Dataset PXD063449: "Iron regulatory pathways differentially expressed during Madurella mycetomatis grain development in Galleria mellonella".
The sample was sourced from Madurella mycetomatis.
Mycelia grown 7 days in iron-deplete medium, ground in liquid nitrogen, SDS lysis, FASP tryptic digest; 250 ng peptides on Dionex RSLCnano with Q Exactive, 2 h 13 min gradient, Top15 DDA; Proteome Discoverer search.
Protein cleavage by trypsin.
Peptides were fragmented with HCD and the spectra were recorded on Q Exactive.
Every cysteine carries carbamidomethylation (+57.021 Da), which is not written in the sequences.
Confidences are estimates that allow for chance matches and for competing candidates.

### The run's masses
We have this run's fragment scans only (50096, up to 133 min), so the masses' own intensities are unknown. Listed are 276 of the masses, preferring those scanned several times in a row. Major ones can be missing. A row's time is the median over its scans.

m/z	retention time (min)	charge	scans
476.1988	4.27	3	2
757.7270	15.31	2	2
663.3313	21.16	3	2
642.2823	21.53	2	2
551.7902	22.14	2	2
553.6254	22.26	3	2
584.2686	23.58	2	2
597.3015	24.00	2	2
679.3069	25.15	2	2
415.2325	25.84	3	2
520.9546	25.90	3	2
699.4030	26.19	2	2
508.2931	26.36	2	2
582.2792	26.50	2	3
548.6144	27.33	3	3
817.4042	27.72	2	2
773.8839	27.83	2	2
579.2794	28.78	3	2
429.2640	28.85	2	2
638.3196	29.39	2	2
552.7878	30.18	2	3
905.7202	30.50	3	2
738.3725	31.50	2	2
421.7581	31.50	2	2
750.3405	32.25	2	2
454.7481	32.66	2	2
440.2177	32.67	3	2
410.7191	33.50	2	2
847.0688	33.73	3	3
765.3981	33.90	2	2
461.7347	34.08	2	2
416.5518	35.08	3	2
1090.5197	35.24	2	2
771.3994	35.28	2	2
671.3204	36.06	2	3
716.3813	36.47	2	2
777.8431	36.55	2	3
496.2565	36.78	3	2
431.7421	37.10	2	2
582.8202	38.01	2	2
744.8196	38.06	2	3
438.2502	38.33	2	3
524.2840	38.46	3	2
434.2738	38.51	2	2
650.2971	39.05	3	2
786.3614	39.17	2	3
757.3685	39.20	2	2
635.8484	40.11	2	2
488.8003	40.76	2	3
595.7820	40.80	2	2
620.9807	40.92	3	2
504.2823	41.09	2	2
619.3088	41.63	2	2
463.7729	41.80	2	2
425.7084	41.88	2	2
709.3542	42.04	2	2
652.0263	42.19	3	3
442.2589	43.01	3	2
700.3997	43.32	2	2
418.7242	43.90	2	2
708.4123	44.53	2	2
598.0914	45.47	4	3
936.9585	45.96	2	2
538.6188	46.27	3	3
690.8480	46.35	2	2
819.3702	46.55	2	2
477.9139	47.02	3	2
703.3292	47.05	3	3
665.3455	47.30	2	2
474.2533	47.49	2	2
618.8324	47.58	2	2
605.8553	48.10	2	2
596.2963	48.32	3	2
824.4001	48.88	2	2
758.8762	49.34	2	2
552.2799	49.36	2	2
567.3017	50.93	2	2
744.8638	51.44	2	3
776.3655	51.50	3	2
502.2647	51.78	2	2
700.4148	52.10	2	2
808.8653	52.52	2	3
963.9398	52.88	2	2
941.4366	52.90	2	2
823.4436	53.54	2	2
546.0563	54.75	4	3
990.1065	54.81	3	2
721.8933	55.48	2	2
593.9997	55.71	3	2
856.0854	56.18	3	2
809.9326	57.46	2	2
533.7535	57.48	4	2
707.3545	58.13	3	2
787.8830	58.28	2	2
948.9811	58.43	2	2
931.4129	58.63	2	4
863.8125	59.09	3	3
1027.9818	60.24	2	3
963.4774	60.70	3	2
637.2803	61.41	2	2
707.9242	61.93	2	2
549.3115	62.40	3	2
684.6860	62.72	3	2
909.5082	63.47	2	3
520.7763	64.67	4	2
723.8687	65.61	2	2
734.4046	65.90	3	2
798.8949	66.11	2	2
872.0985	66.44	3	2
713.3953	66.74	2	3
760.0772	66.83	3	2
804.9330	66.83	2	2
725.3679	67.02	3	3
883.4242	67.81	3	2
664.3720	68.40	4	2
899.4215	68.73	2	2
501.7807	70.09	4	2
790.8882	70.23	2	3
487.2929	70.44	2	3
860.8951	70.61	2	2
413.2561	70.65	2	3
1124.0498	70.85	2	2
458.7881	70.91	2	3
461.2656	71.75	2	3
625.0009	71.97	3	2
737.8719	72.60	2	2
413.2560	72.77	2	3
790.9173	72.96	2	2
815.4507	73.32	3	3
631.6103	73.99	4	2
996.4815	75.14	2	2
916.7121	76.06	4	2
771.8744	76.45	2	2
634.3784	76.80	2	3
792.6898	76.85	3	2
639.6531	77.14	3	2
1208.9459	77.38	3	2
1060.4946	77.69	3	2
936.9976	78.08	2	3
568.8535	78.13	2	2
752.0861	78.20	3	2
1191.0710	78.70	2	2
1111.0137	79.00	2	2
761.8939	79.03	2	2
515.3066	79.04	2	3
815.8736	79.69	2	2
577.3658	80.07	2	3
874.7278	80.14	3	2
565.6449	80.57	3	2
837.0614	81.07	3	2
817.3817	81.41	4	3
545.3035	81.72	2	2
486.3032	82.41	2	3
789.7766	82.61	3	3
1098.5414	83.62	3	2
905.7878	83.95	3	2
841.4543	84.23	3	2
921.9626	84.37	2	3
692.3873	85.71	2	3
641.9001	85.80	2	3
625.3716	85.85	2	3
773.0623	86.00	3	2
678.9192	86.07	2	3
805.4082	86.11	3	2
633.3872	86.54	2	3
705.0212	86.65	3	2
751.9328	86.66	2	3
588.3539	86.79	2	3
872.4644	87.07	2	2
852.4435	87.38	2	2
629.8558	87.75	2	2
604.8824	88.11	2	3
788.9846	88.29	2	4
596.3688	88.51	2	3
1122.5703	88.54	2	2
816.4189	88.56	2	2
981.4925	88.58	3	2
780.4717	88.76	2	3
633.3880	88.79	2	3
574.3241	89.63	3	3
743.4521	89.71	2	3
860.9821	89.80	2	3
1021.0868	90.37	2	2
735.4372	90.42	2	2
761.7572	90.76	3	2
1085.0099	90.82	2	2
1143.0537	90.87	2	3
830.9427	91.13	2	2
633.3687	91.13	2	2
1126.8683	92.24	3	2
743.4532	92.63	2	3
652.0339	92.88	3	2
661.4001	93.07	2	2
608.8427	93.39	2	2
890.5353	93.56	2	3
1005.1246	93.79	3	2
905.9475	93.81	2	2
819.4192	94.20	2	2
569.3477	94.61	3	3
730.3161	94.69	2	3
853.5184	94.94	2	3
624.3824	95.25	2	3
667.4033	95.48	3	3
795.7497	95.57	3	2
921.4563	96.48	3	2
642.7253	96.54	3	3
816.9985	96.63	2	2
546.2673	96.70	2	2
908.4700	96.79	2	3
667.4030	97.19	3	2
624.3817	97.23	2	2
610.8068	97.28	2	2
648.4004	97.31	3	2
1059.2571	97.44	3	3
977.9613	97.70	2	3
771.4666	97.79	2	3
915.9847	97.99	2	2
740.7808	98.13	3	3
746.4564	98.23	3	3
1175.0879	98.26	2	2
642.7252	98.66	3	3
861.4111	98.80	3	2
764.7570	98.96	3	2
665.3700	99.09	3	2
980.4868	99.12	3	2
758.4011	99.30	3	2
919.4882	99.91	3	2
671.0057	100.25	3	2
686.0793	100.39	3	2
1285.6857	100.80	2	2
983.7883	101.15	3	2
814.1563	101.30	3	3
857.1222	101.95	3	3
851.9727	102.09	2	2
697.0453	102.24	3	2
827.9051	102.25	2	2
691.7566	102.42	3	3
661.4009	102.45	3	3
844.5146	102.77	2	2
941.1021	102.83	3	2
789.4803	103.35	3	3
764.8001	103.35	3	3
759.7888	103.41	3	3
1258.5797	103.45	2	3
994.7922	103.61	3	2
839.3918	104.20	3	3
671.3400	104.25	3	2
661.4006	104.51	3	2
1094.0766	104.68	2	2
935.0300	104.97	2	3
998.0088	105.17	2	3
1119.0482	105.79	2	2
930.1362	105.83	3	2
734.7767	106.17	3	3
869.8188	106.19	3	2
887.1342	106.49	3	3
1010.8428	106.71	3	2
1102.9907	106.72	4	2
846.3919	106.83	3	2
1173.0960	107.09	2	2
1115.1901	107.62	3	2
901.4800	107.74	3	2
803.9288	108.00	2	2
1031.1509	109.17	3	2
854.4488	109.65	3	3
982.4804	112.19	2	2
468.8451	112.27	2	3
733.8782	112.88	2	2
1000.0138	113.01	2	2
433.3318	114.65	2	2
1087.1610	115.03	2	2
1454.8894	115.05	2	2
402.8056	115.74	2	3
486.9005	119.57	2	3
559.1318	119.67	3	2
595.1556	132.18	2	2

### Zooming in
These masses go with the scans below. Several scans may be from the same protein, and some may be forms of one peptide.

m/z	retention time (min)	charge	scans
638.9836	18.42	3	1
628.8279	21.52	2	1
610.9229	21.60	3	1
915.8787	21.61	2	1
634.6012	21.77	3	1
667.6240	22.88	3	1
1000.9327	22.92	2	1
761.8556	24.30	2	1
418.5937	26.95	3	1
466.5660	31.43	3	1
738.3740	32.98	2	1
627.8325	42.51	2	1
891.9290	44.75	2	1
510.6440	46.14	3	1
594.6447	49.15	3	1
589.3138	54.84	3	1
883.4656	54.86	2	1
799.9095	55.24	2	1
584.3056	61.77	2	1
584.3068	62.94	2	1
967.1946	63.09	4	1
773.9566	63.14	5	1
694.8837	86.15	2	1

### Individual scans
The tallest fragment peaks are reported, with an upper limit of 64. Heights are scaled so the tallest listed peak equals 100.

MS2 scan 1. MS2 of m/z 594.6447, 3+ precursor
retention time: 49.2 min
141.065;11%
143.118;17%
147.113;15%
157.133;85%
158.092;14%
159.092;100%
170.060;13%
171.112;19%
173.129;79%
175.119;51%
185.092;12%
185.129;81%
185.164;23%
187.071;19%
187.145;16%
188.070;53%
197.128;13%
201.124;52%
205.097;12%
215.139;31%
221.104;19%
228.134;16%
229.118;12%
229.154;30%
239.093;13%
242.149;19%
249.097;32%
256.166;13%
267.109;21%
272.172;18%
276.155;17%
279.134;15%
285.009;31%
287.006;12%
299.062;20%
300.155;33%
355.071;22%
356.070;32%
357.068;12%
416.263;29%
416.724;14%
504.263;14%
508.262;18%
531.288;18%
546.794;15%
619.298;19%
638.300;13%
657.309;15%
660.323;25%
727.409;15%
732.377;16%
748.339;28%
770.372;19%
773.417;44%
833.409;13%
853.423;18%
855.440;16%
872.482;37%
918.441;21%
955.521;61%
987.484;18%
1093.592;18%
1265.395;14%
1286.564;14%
Peak labels:
157.133	a2
185.129	b2
955.521	y8-CH4SO
175.119	y1
773.417	y6
872.482	y7
416.263	y3
660.323	y5
242.149	ALG internal
531.288	y4
158.092	y1-NH3
256.166	b3
Top candidate: ALALGAEHM[Oxidation]VIEDLQR (confident)

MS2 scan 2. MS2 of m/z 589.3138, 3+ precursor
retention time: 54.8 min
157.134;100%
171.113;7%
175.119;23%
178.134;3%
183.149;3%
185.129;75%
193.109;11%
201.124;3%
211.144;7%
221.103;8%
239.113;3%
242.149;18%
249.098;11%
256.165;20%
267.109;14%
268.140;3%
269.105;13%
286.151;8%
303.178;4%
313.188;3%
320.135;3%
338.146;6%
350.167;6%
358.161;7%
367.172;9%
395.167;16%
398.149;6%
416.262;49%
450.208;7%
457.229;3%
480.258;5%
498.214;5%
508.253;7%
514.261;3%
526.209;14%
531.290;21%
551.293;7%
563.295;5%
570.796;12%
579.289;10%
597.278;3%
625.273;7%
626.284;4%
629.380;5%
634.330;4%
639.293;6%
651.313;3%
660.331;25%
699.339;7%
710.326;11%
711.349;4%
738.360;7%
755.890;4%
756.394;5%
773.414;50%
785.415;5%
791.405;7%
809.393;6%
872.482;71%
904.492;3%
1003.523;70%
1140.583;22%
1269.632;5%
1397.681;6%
Against scan 1, the neutral mass is about 15.99 Da lighter. The peaks in common include that scan's b2, b3, y1, y3, y4, y5, y6 and y7.
Peak labels:
157.134	a2
185.129	b2
872.482	y7
1003.523	y8
773.414	y6
416.262	y3
660.331	y5
175.119	y1
1140.583	y9
531.290	y4
256.165	b3
242.149	LQ internal
395.167	GAEH internal
267.109	EH internal
269.105	HM internal
570.796	y9 2+
249.098	EH-H2O internal
286.151	y2-NH3
791.405	y14 2+
699.339	y12 2+
358.161	IED internal
171.113	LG internal
338.146	AEH internal
1397.681	y12
398.149	EHM internal
1269.632	y10
756.394	y6-NH3
755.890	y13 2+
303.178	y2
313.188	ALGA internal
514.261	y4-NH3
239.113	EH-CO internal
457.229	VIED internal
320.135	AEH-H2O internal
Top candidate: ALALGAEHMVIEDLQR (confident)

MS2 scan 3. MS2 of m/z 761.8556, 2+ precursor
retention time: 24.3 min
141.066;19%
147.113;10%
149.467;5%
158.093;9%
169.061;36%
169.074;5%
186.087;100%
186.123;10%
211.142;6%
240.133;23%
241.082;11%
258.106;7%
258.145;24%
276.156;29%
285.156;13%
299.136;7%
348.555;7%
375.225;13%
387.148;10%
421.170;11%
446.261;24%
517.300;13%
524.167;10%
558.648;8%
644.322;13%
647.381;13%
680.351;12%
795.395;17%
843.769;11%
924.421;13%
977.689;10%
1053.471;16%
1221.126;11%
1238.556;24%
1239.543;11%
Peak labels:
186.087	b2
169.061	b2-NH3
276.156	y2
446.261	y4
258.145	y2-H2O
1238.556	y11
795.395	y7
1053.471	y9
375.225	y3
285.156	b3
517.300	y5
924.421	y8
421.170	DYAA internal
387.148	QEE internal
147.113	y1
158.093	a2
258.106	QE internal
Top candidate: ANVGQEEDYAAVEK (confident)

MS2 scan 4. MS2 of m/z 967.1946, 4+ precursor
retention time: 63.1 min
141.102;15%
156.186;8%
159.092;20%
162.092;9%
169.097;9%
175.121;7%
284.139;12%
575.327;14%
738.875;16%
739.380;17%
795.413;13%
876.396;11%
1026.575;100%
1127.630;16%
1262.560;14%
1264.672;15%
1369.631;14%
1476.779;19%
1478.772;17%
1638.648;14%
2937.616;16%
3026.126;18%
Peak labels:
1026.575	y8
159.092	W immonium
1476.779	y12
739.380	y12 2+ isotope
738.875	y12 2+
1127.630	y9
1264.672	y10
141.102	a2
575.327	y4
284.139	PW internal
169.097	b2
175.121	y1
Top candidate: APWSMDDNLVHCSYEAGVLEDPDHTPPKELWTR (tentative)

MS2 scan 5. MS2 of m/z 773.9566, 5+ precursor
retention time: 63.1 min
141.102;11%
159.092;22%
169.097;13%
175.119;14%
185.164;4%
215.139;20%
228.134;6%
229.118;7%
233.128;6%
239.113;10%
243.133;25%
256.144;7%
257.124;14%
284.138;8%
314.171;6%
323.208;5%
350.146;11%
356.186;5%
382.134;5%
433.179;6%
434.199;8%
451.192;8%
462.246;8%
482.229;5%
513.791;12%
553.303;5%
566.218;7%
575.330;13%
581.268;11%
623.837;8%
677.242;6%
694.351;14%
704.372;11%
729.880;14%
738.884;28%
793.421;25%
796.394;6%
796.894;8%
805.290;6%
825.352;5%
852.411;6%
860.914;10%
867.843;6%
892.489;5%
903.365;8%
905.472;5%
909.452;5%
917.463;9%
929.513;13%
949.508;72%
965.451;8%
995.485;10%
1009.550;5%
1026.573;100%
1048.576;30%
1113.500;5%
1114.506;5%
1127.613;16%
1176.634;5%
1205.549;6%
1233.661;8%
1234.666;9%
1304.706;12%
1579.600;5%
Peak labels:
1026.573	y8
738.884	y12 2+
243.133	LE internal
159.092	W immonium
215.139	LE-CO internal
1127.613	y9
175.119	y1
729.880	y12-H2O 2+
575.330	y4
169.097	b2
929.513	y7
513.791	y8 2+
350.146	PDH internal
141.102	a2
704.372	y5
239.113	HT internal
860.914	y14 2+
917.463	y15 2+
796.894	y13 2+ isotope
451.192	PDHT internal
623.837	y10-H2O 2+
284.138	PW internal
462.246	y3
903.365	b15 2+
256.144	PW-CO internal
796.394	y13 2+
228.134	NL internal
852.411	y14-NH3 2+
323.208	PPK internal
1009.550	y8-NH3
Top candidate: APWSMDDNLVHCSYEAGVLEDPDHTPPKELWTR (fairly confident)

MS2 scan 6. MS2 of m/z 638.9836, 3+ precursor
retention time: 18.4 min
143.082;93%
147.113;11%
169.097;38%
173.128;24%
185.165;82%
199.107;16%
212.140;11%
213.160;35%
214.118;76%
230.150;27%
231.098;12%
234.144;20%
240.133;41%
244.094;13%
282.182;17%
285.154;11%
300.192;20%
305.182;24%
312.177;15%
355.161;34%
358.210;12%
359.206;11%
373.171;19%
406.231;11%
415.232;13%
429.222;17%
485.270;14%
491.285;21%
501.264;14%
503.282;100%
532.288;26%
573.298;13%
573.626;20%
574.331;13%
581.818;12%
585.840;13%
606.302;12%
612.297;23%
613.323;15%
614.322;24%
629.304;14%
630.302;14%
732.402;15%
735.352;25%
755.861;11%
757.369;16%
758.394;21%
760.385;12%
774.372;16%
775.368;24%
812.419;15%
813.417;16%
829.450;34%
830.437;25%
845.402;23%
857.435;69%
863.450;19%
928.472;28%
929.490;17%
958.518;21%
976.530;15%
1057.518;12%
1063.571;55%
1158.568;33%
Peak labels:
503.282	y5
143.082	b2
214.118	b3
857.435	y8
355.161	PEQ internal
1158.568	y11
928.472	y9
305.182	y3
429.222	y8 2+
485.270	y5-H2O
244.094	GGE internal
1057.518	y10
760.385	y7
406.231	y4
147.113	y1
285.154	b4
Top candidate: AAAAGGETKTEAPEQPTSAK (confident)

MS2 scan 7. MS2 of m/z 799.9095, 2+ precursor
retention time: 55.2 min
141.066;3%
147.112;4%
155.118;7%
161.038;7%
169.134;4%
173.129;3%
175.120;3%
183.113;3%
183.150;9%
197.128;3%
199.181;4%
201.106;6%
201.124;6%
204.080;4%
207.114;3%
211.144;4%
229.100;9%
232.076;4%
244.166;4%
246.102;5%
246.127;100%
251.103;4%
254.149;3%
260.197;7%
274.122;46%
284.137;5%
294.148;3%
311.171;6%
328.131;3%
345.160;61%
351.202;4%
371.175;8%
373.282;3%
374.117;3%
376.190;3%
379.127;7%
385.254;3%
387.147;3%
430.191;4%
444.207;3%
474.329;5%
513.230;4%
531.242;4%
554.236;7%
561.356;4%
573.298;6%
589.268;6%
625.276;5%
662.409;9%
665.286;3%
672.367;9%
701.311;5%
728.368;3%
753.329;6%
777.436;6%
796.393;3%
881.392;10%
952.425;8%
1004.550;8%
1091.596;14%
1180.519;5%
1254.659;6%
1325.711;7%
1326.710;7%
Peak labels:
246.127	a2
345.160	b3
274.122	b2
1091.596	y11
662.409	y6
260.197	y2
1254.659	y12
777.436	y7
474.329	y4
561.356	y5
147.112	y1
251.103	YS internal
373.282	y3
Top candidate: CLAYSGGLDTSTILK (confident)

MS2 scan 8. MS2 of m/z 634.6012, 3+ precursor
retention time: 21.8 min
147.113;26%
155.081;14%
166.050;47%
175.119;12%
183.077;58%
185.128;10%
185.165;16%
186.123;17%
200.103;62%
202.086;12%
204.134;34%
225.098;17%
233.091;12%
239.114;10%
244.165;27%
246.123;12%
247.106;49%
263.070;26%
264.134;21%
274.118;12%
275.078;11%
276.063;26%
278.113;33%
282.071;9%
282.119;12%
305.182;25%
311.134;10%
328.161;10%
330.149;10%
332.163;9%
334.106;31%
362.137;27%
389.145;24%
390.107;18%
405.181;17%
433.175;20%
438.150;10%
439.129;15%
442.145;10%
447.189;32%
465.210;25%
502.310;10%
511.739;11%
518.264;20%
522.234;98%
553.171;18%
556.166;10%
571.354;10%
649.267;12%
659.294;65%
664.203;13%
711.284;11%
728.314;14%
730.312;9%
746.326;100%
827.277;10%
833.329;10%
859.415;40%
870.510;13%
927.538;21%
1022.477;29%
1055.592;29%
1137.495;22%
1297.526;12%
Peak labels:
746.326	y7
522.234	y5
659.294	y6
200.103	b2
183.077	b2-NH3
859.415	y8
204.134	y2
278.113	YN internal
1022.477	y9
147.113	y1
276.063	CD internal
305.182	y3
465.210	y4
1137.495	y10
390.107	NCD internal
553.171	YNCD internal
186.123	y2-H2O
225.098	SH internal
439.129	CDY internal
728.314	y7-H2O
649.267	y11 2+
1297.526	y11
282.119	SHG internal
275.078	NC internal
511.739	y9 2+
330.149	y6 2+
311.134	b3-NH3
328.161	b3
Top candidate: AQQYNCDYLSHGCTGK (confident)

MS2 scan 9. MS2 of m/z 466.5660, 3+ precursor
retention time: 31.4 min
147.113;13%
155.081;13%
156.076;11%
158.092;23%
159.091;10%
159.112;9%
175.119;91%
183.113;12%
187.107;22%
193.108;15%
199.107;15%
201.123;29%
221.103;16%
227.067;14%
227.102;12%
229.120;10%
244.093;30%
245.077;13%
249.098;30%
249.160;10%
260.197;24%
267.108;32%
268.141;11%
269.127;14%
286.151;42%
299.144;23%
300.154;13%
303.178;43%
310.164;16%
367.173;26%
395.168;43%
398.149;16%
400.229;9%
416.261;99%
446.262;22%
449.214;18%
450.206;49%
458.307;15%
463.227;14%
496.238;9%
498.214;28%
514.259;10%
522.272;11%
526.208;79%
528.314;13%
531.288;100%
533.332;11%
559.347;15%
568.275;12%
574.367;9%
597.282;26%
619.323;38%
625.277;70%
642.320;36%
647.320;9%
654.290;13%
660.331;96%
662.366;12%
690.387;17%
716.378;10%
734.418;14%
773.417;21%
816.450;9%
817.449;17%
Against scan 2, the neutral mass is about 368.24 Da lighter. Shared peaks include that scan's y1, y2, y3, y4, y5 and y6.
Peak labels:
531.288	y4
416.261	y3
660.331	y5
175.119	y1
526.208	b5
625.277	b6
395.168	b4
303.178	y2
286.151	y2-NH3
642.320	y5-H2O
267.108	EH internal
249.098	EH-H2O internal
201.123	DL-CO internal
498.214	a5
597.282	a6
367.173	a4
158.092	y1-NH3
773.417	y6
398.149	EHM internal
227.067	ED-H2O internal
245.077	ED internal
514.259	y4-NH3
229.120	DL internal
Top candidate: GAEHMVIEDLQR (confident)

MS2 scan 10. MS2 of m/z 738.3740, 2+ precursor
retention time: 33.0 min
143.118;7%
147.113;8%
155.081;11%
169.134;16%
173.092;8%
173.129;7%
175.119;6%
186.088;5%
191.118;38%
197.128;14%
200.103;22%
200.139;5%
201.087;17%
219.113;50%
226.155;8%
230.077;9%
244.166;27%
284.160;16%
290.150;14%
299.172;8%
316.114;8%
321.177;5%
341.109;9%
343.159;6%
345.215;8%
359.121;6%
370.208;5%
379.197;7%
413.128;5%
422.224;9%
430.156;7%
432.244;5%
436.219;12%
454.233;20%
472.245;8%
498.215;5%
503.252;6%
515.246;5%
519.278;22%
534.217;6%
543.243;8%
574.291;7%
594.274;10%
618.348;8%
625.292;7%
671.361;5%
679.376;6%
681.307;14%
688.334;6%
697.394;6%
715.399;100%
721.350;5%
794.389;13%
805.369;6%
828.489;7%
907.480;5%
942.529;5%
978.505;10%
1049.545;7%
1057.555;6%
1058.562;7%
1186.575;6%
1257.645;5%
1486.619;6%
Peak labels:
715.399	y7
219.113	b2
191.118	a2
244.166	y2
519.278	y5
201.087	AE internal
284.160	PVS internal
169.134	PV-CO internal
290.150	b3
197.128	PV internal
341.109	EN[Deamidated]N-H2O internal
230.077	N[Deamidated]N internal
345.215	y3
147.113	y1
618.348	y6
173.092	AE-CO internal
226.155	y2-H2O
316.114	AEN[Deamidated] internal
430.156	AEN[Deamidated]N internal
828.489	y8
1058.562	y10 isotope
534.217	b5
1057.555	y10
697.394	y7-H2O
343.159	N[Deamidated]NI internal
1186.575	y11
359.121	EN[Deamidated]N internal
432.244	y4
1257.645	y12
942.529	y9
Top candidate: FAAEN[Deamidated]NIPVSSTPK (confident)

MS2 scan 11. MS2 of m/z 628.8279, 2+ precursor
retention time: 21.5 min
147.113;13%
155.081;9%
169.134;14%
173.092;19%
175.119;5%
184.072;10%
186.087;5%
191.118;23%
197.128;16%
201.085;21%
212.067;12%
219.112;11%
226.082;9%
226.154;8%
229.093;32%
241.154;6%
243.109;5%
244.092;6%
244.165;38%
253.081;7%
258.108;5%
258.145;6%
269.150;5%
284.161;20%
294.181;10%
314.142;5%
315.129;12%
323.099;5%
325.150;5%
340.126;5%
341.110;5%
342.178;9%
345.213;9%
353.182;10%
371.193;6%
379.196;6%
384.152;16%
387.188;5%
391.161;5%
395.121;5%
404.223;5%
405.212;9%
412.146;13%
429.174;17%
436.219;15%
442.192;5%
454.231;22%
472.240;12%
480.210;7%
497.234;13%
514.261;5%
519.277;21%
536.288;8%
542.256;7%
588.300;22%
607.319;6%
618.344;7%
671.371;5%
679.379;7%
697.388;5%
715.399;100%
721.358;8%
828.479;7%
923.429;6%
Against scan 10, this peptide measures about 219.09 Da lighter. Shared peaks include that scan's y1, y2, y3, y5, y6, y7 and y8. Moved by the same mass: scan 10's b5 to 315.129 (b3 here).
Peak labels:
715.399	y7
244.165	y2
519.277	y5
201.085	b2
284.161	PVS internal
173.092	a2
429.174	b4
147.113	y1
412.146	b4-NH3
315.129	b3
472.240	PVSST internal
345.213	y3
342.178	NNI internal
226.154	y2-H2O
721.358	b7-NH3
618.344	y6
828.479	y8
542.256	b5
371.193	PVSS internal
697.388	y7-H2O
514.261	a5
Top candidate: AENNIPVSSTPK (confident)

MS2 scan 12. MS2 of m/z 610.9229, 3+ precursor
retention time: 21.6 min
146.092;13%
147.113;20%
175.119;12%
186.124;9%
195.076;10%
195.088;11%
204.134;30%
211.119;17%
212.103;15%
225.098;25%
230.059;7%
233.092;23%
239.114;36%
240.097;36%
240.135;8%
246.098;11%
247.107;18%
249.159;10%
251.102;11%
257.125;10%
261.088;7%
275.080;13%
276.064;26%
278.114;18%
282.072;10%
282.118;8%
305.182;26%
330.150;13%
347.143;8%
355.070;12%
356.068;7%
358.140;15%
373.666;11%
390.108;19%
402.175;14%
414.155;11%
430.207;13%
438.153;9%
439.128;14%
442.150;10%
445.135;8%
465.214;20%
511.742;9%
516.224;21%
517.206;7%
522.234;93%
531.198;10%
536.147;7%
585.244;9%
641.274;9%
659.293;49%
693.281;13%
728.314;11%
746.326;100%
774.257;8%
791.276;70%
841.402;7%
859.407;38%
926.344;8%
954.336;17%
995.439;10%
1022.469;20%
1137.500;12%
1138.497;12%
Relative to scan 8, this peptide measures about 71.03 Da lighter. Shared peaks include that scan's y5, y6, y6 2+, y7, y8, y9, y9 2+ and y10. Shifted by that mass: that scan's b3 to 257.125 (b2 here).
Peak labels:
746.326	y7
522.234	y5
791.276	b6-H2O
659.293	y6
859.407	y8
240.097	b2-NH3
239.114	b2-H2O
204.134	y2
276.064	CD internal
305.182	y3
225.098	SH internal
516.224	b4-H2O
465.214	y4
1022.469	y9
147.113	y1
390.108	NCD internal
278.114	YN internal
954.336	b7-H2O
439.128	CDY internal
402.175	b3-H2O
275.080	NC internal
330.150	y6 2+
430.207	y8 2+
1138.497	y10 isotope
1137.500	y10
195.088	HG internal
728.314	y7-H2O
373.666	y7 2+
257.125	b2
442.150	SHGC internal
511.742	y9 2+
186.124	y2-H2O
282.118	SHG internal
841.402	y8-H2O
517.206	b4-NH3
Top candidate: QQYNCDYLSHGCTGK (confident)

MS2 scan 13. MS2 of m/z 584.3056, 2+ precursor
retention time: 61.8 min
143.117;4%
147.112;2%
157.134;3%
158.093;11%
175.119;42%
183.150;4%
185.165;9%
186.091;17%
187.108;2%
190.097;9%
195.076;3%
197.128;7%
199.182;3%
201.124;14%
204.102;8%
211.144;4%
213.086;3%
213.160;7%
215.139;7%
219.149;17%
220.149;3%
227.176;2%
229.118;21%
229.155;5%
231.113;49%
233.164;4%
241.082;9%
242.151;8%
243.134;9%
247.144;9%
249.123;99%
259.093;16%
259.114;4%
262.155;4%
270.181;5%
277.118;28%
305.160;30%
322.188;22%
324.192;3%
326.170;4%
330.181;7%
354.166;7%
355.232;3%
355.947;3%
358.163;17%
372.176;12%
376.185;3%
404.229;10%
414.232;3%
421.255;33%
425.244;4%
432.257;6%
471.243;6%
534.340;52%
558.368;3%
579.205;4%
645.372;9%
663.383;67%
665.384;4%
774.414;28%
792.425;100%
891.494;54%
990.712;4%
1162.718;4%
Peak labels:
792.425	y6
249.123	a2
663.383	y5
891.494	y7
534.340	y4
175.119	y1
421.255	y3
305.160	y2-NH3
277.118	b2
774.414	y6-H2O
322.188	y2
229.118	VE internal
358.163	VEE internal
219.149	FV-CO internal
259.093	EE internal
201.124	VE-CO internal
372.176	EEI internal
158.093	y1-NH3
404.229	y3-NH3
645.372	y5-H2O
247.144	FV internal
243.134	EI internal
241.082	EE-H2O internal
185.165	IV-CO internal
215.139	EI-CO internal
213.160	IV internal
354.166	EEI-H2O internal
471.243	VEEI internal
376.185	b3
Top candidate: EFVEEIVFR (confident)

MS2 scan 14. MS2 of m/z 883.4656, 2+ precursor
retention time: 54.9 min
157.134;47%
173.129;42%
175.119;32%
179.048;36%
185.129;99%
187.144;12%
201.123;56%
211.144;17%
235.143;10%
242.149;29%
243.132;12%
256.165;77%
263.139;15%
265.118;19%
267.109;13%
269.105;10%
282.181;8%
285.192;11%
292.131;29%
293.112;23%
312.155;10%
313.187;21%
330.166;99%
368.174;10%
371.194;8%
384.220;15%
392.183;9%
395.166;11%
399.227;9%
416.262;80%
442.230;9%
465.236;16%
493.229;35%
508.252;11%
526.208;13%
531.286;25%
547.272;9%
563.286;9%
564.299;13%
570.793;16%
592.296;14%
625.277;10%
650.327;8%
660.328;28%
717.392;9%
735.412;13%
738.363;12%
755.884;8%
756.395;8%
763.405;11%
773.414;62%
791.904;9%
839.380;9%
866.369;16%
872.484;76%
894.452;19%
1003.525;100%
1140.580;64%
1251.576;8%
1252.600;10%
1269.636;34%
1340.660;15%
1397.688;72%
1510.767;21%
Same neutral mass as scan 2, at another charge and at about the same time. Recurring here: that scan's y6, y7, y8, y9, y9 2+, y10, y12 and y13 2+.
Peak labels:
1003.525	y8
185.129	b2
416.262	y3
256.165	b3
872.484	y7
1397.688	y12
1140.580	y9
773.414	y6
157.134	a2
1269.636	y10
175.119	y1
242.149	LQ internal
660.328	y5
531.286	y4
1510.767	y13
313.187	ALGA internal
894.452	b9
570.793	y9 2+
1340.660	y11
267.109	EH internal
735.412	a8
243.132	IE internal
395.166	GAEH internal
763.405	b8
368.174	HMV internal
1252.600	y10-NH3
269.105	HM internal
399.227	y3-NH3
755.884	y13 2+
756.395	y6-NH3
371.194	LGAE internal
Top candidate: ALALGAEHMVIEDLQR (confident)

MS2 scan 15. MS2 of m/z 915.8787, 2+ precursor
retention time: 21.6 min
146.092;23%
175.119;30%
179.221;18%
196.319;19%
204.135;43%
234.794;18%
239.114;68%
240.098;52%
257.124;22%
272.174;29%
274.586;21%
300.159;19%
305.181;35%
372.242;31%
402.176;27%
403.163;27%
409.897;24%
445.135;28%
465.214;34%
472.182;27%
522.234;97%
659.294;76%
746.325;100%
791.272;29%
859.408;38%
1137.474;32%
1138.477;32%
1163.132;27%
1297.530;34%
The same neutral mass as scan 12, in a different charge state and at about the same time. Recurring here: scan 12's b2, y2, y3, y4, y5, y6, y7 and y8.
Peak labels:
746.325	y7
522.234	y5
659.294	y6
239.114	b2-H2O
240.098	b2-NH3
204.135	y2
859.408	y8
305.181	y3
465.214	y4
1297.530	y11
791.272	b6-H2O
402.176	b3-H2O
403.163	b3-NH3
257.124	b2
Top candidate: QQYNCDYLSHGCTGK (confident)

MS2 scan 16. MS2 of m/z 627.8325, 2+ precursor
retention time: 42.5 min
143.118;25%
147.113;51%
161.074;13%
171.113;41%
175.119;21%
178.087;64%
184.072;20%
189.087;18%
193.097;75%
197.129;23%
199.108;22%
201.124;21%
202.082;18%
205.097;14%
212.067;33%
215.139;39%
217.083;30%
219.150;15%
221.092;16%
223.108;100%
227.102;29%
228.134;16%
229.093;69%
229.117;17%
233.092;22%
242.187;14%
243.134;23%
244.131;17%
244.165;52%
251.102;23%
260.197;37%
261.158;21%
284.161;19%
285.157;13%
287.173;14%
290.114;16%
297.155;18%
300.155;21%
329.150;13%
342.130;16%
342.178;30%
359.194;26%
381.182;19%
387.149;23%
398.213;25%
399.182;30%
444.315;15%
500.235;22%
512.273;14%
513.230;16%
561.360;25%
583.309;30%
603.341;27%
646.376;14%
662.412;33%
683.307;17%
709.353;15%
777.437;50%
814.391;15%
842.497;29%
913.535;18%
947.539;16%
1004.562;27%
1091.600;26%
Against scan 7, this peptide measures about 344.15 Da lighter. Shared peaks include that scan's y1, y2, y5, y6, y7 and y11.
Peak labels:
223.108	a2
147.113	y1
777.437	y7
260.197	y2
662.412	y6
1004.562	y10
1091.600	y11
561.360	y5
251.102	b2
233.092	b2-H2O
184.072	SGG-H2O internal
202.082	SGG internal
228.134	GGL internal
947.539	y9
290.114	b3-H2O
242.187	y2-H2O
Top candidate: YSGGLDTSTILK (confident)

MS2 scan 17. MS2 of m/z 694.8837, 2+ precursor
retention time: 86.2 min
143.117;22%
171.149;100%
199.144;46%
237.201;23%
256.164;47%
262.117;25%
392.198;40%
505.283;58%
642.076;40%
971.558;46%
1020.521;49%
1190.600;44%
Peak labels:
171.149	a2
505.283	y5
1020.521	y9
256.164	b3
199.144	b2
392.198	y4
Top candidate: VVGLTDWLLGGMK (fairly confident)

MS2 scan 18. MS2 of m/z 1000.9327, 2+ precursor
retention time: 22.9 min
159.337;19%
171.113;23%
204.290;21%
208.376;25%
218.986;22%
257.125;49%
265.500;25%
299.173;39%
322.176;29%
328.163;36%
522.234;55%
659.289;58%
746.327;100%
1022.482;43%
Relative to scan 8, this peptide measures about 99.07 Da heavier. Shared peaks include that scan's y5, y6, y7 and y9. Shifted by that mass: that scan's b2 to 299.173 (b3 here).
Peak labels:
746.327	y7
659.289	y6
522.234	y5
257.125	QQ internal
1022.482	y9
299.173	b3
328.163	AQQ internal
171.113	b2
Top candidate: VAQQYNCDYLSHGCTGK (fairly confident)

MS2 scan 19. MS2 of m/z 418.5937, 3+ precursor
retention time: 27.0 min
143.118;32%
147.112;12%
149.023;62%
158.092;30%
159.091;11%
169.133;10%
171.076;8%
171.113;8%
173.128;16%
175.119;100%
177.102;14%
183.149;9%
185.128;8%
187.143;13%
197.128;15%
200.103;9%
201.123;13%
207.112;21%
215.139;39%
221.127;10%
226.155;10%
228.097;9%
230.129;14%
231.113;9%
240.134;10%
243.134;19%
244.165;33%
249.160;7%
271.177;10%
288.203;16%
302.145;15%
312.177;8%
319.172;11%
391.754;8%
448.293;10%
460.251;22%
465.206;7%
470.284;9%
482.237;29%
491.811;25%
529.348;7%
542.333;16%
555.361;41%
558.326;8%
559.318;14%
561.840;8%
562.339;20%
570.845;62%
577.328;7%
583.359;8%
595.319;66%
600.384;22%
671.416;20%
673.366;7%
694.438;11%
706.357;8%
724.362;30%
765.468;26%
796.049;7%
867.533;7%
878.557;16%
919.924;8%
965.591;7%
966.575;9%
Peak labels:
175.119	y1
570.845	y11 2+
555.361	y5
244.165	a3
143.118	a2
158.092	y1-NH3
765.468	y7-NH3
491.811	y9 2+
878.557	y8-NH3
542.333	y10 2+
694.438	y6-NH3
448.293	y8 2+
171.113	b2
561.840	y11-H2O 2+
391.754	y7 2+
965.591	y9-NH3
Top candidate: LGTSLARPVIAR (fairly confident)

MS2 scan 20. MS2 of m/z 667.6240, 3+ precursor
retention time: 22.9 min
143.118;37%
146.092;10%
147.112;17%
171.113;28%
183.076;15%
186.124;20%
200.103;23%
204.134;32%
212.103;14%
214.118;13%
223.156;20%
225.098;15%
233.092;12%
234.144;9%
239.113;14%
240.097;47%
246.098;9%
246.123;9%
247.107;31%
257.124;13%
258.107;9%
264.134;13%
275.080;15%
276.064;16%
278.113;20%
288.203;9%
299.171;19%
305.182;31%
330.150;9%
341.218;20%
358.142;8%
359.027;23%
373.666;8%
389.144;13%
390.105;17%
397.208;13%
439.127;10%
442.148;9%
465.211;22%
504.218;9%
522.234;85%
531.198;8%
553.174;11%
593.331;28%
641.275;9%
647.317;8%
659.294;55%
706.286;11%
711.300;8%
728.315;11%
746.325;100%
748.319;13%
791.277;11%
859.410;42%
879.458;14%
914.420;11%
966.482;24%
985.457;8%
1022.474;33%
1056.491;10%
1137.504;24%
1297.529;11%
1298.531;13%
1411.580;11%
The same neutral mass as scan 18, at another charge and at about the same time. The peaks in common include that scan's b2, b3, y5, y6, y7 and y9.
Peak labels:
746.325	y7
522.234	y5
659.294	y6
859.410	y8
143.118	a2
1022.474	y9
204.134	y2
305.182	y3
171.113	b2
1137.504	y10
200.103	AQ internal
465.211	y4
186.124	y2-H2O
278.113	YN internal
299.171	b3
390.105	NCD internal
147.112	y1
276.064	CD internal
275.080	NC internal
225.098	SH internal
257.124	QQ internal
1298.531	y11 isotope
706.286	y12 2+
728.315	y7-H2O
1297.529	y11
1411.580	y12
553.174	YNCD internal
439.127	CDY internal
330.150	y6 2+
442.148	SHGC internal
504.218	y5-H2O
373.666	y7 2+
Top candidate: VAQQYNCDYLSHGCTGK (confident)

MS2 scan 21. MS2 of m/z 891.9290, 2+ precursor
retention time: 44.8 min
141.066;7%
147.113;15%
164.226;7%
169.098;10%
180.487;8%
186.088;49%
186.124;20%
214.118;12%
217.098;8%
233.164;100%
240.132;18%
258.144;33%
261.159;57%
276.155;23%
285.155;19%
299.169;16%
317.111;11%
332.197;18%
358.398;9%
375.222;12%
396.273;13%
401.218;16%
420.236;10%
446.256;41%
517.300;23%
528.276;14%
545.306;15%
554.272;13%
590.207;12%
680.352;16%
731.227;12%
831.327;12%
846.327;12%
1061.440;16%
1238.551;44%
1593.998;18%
Compared with scan 3, this peptide measures about 260.15 Da heavier. Recurring here: scan 3's y1, y2, y3, y4, y5 and y11. Moved by the same mass: that scan's b3 to 545.306 (b5 here).
Peak labels:
233.164	a2
261.159	b2
186.088	AN internal
1238.551	y11
446.256	y4
258.144	y2-H2O
276.155	y2
517.300	y5
186.124	NV-CO internal
285.155	ANV internal
332.197	b3
680.352	y6
299.169	LAN internal
545.306	b5
147.113	y1
528.276	b5-NH3
375.222	y3
214.118	NV internal
Top candidate: FLANVGQEEDYAAVEK (confident)

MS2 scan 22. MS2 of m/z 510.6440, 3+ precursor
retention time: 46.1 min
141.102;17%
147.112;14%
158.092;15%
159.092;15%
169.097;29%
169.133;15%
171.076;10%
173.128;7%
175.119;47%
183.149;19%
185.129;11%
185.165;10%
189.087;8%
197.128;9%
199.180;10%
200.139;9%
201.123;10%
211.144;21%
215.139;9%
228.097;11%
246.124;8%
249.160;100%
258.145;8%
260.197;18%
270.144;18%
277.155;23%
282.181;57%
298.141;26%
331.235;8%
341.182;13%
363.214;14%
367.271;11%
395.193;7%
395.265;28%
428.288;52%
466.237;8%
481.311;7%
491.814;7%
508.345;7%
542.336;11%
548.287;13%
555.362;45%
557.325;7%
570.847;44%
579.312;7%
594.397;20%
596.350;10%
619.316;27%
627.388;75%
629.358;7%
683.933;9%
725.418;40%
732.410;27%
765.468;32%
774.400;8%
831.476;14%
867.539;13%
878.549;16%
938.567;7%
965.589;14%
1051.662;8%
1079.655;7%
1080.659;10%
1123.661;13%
Relative to scan 19, this peptide measures about 276.15 Da heavier. Recurring here: that scan's y1, y5, y9 2+, y10 2+ and y11 2+.
Peak labels:
249.160	a2
627.388	y12 2+
175.119	y1
555.362	y5
570.847	y11 2+
765.468	y7-NH3
277.155	b2
158.092	y1-NH3
965.589	y9-NH3
1123.661	y11-NH3
542.336	y10 2+
683.933	y13 2+
491.814	y9 2+
Top candidate: YLLGTSLARPVIAR (confident)

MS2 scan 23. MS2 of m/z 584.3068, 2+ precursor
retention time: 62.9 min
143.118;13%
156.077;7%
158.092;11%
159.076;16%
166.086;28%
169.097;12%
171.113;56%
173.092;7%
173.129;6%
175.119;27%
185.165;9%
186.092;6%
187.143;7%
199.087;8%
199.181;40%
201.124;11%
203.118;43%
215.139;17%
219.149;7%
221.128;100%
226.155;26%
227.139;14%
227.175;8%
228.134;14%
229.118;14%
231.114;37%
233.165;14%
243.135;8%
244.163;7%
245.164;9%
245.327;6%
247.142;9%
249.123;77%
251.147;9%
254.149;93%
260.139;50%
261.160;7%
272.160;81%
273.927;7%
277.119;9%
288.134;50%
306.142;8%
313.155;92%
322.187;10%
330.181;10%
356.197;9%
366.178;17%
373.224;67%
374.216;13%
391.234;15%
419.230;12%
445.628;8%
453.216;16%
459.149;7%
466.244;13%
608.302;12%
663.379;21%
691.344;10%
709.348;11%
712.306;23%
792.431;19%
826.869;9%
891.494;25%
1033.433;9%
The same precursor as scan 13. The peaks in common include that scan's b2, y1, y2, y5, y6 and y7.
Peak labels:
249.123	a2
175.119	y1
891.494	y7
663.379	y5
792.431	y6
158.092	y1-NH3
322.187	y2
277.119	b2
Top candidate: EFVEEIVFR (fairly confident)

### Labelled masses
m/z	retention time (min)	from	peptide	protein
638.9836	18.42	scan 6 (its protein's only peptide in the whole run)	AAAAGGETKTEAPEQPTSAK	Transcriptional activator HAP2 (A0A175VUE8) (rests on one peptide)
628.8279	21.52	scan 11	AENNIPVSSTPK	Argininosuccinate synthase (A0A175W9J8)
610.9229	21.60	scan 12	QQYNCDYLSHGCTGK	Argininosuccinate synthase (A0A175W9J8)
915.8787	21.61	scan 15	QQYNCDYLSHGCTGK	Argininosuccinate synthase (A0A175W9J8)
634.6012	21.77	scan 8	AQQYNCDYLSHGCTGK	Argininosuccinate synthase (A0A175W9J8)
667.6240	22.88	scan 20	VAQQYNCDYLSHGCTGK	Argininosuccinate synthase (A0A175W9J8)
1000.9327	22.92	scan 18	VAQQYNCDYLSHGCTGK	Argininosuccinate synthase (A0A175W9J8)
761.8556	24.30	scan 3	ANVGQEEDYAAVEK	Argininosuccinate synthase (A0A175W9J8)
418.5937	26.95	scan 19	LGTSLARPVIAR	Argininosuccinate synthase (A0A175W9J8)
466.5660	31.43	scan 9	GAEHMVIEDLQR	Argininosuccinate synthase (A0A175W9J8)
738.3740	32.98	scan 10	FAAEN[Deamidated]NIPVSSTPK	Argininosuccinate synthase (A0A175W9J8)
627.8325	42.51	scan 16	YSGGLDTSTILK	Argininosuccinate synthase (A0A175W9J8)
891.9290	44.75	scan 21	FLANVGQEEDYAAVEK	Argininosuccinate synthase (A0A175W9J8)
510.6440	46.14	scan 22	YLLGTSLARPVIAR	Argininosuccinate synthase (A0A175W9J8)
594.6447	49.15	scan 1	ALALGAEHM[Oxidation]VIEDLQR	Argininosuccinate synthase (A0A175W9J8)
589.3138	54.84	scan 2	ALALGAEHMVIEDLQR	Argininosuccinate synthase (A0A175W9J8)
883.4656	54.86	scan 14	ALALGAEHMVIEDLQR	Argininosuccinate synthase (A0A175W9J8)
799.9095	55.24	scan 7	CLAYSGGLDTSTILK	Argininosuccinate synthase (A0A175W9J8)
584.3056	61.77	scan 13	EFVEEIVFR	Argininosuccinate synthase (A0A175W9J8)
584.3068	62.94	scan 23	EFVEEIVFR	Argininosuccinate synthase (A0A175W9J8)
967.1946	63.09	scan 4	APWSMDDNLVHCSYEAGVLEDPDHTPPKELWTR (uncertain)	Argininosuccinate synthase (A0A175W9J8), if the peptide is right
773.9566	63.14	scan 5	APWSMDDNLVHCSYEAGVLEDPDHTPPKELWTR	Argininosuccinate synthase (A0A175W9J8)
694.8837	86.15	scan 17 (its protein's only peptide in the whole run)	VVGLTDWLLGGMK	Uncharacterized protein (A0A175WGC4) (rests on one peptide)

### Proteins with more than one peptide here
- Scans 1, 2, 3, 5, 7, 8, 9, 10, 11, 12, 13, 14, 15, 16, 18, 19, 20, 21, 22 and 23: 15 peptides of Argininosuccinate synthase (MMYC01_202371, A0A175W9J8). These scans cover residues 7-21, 33-48, 50-74, 86-99, 104-120 and 178-224 of its 430 residues. Scan 4 may belong here too.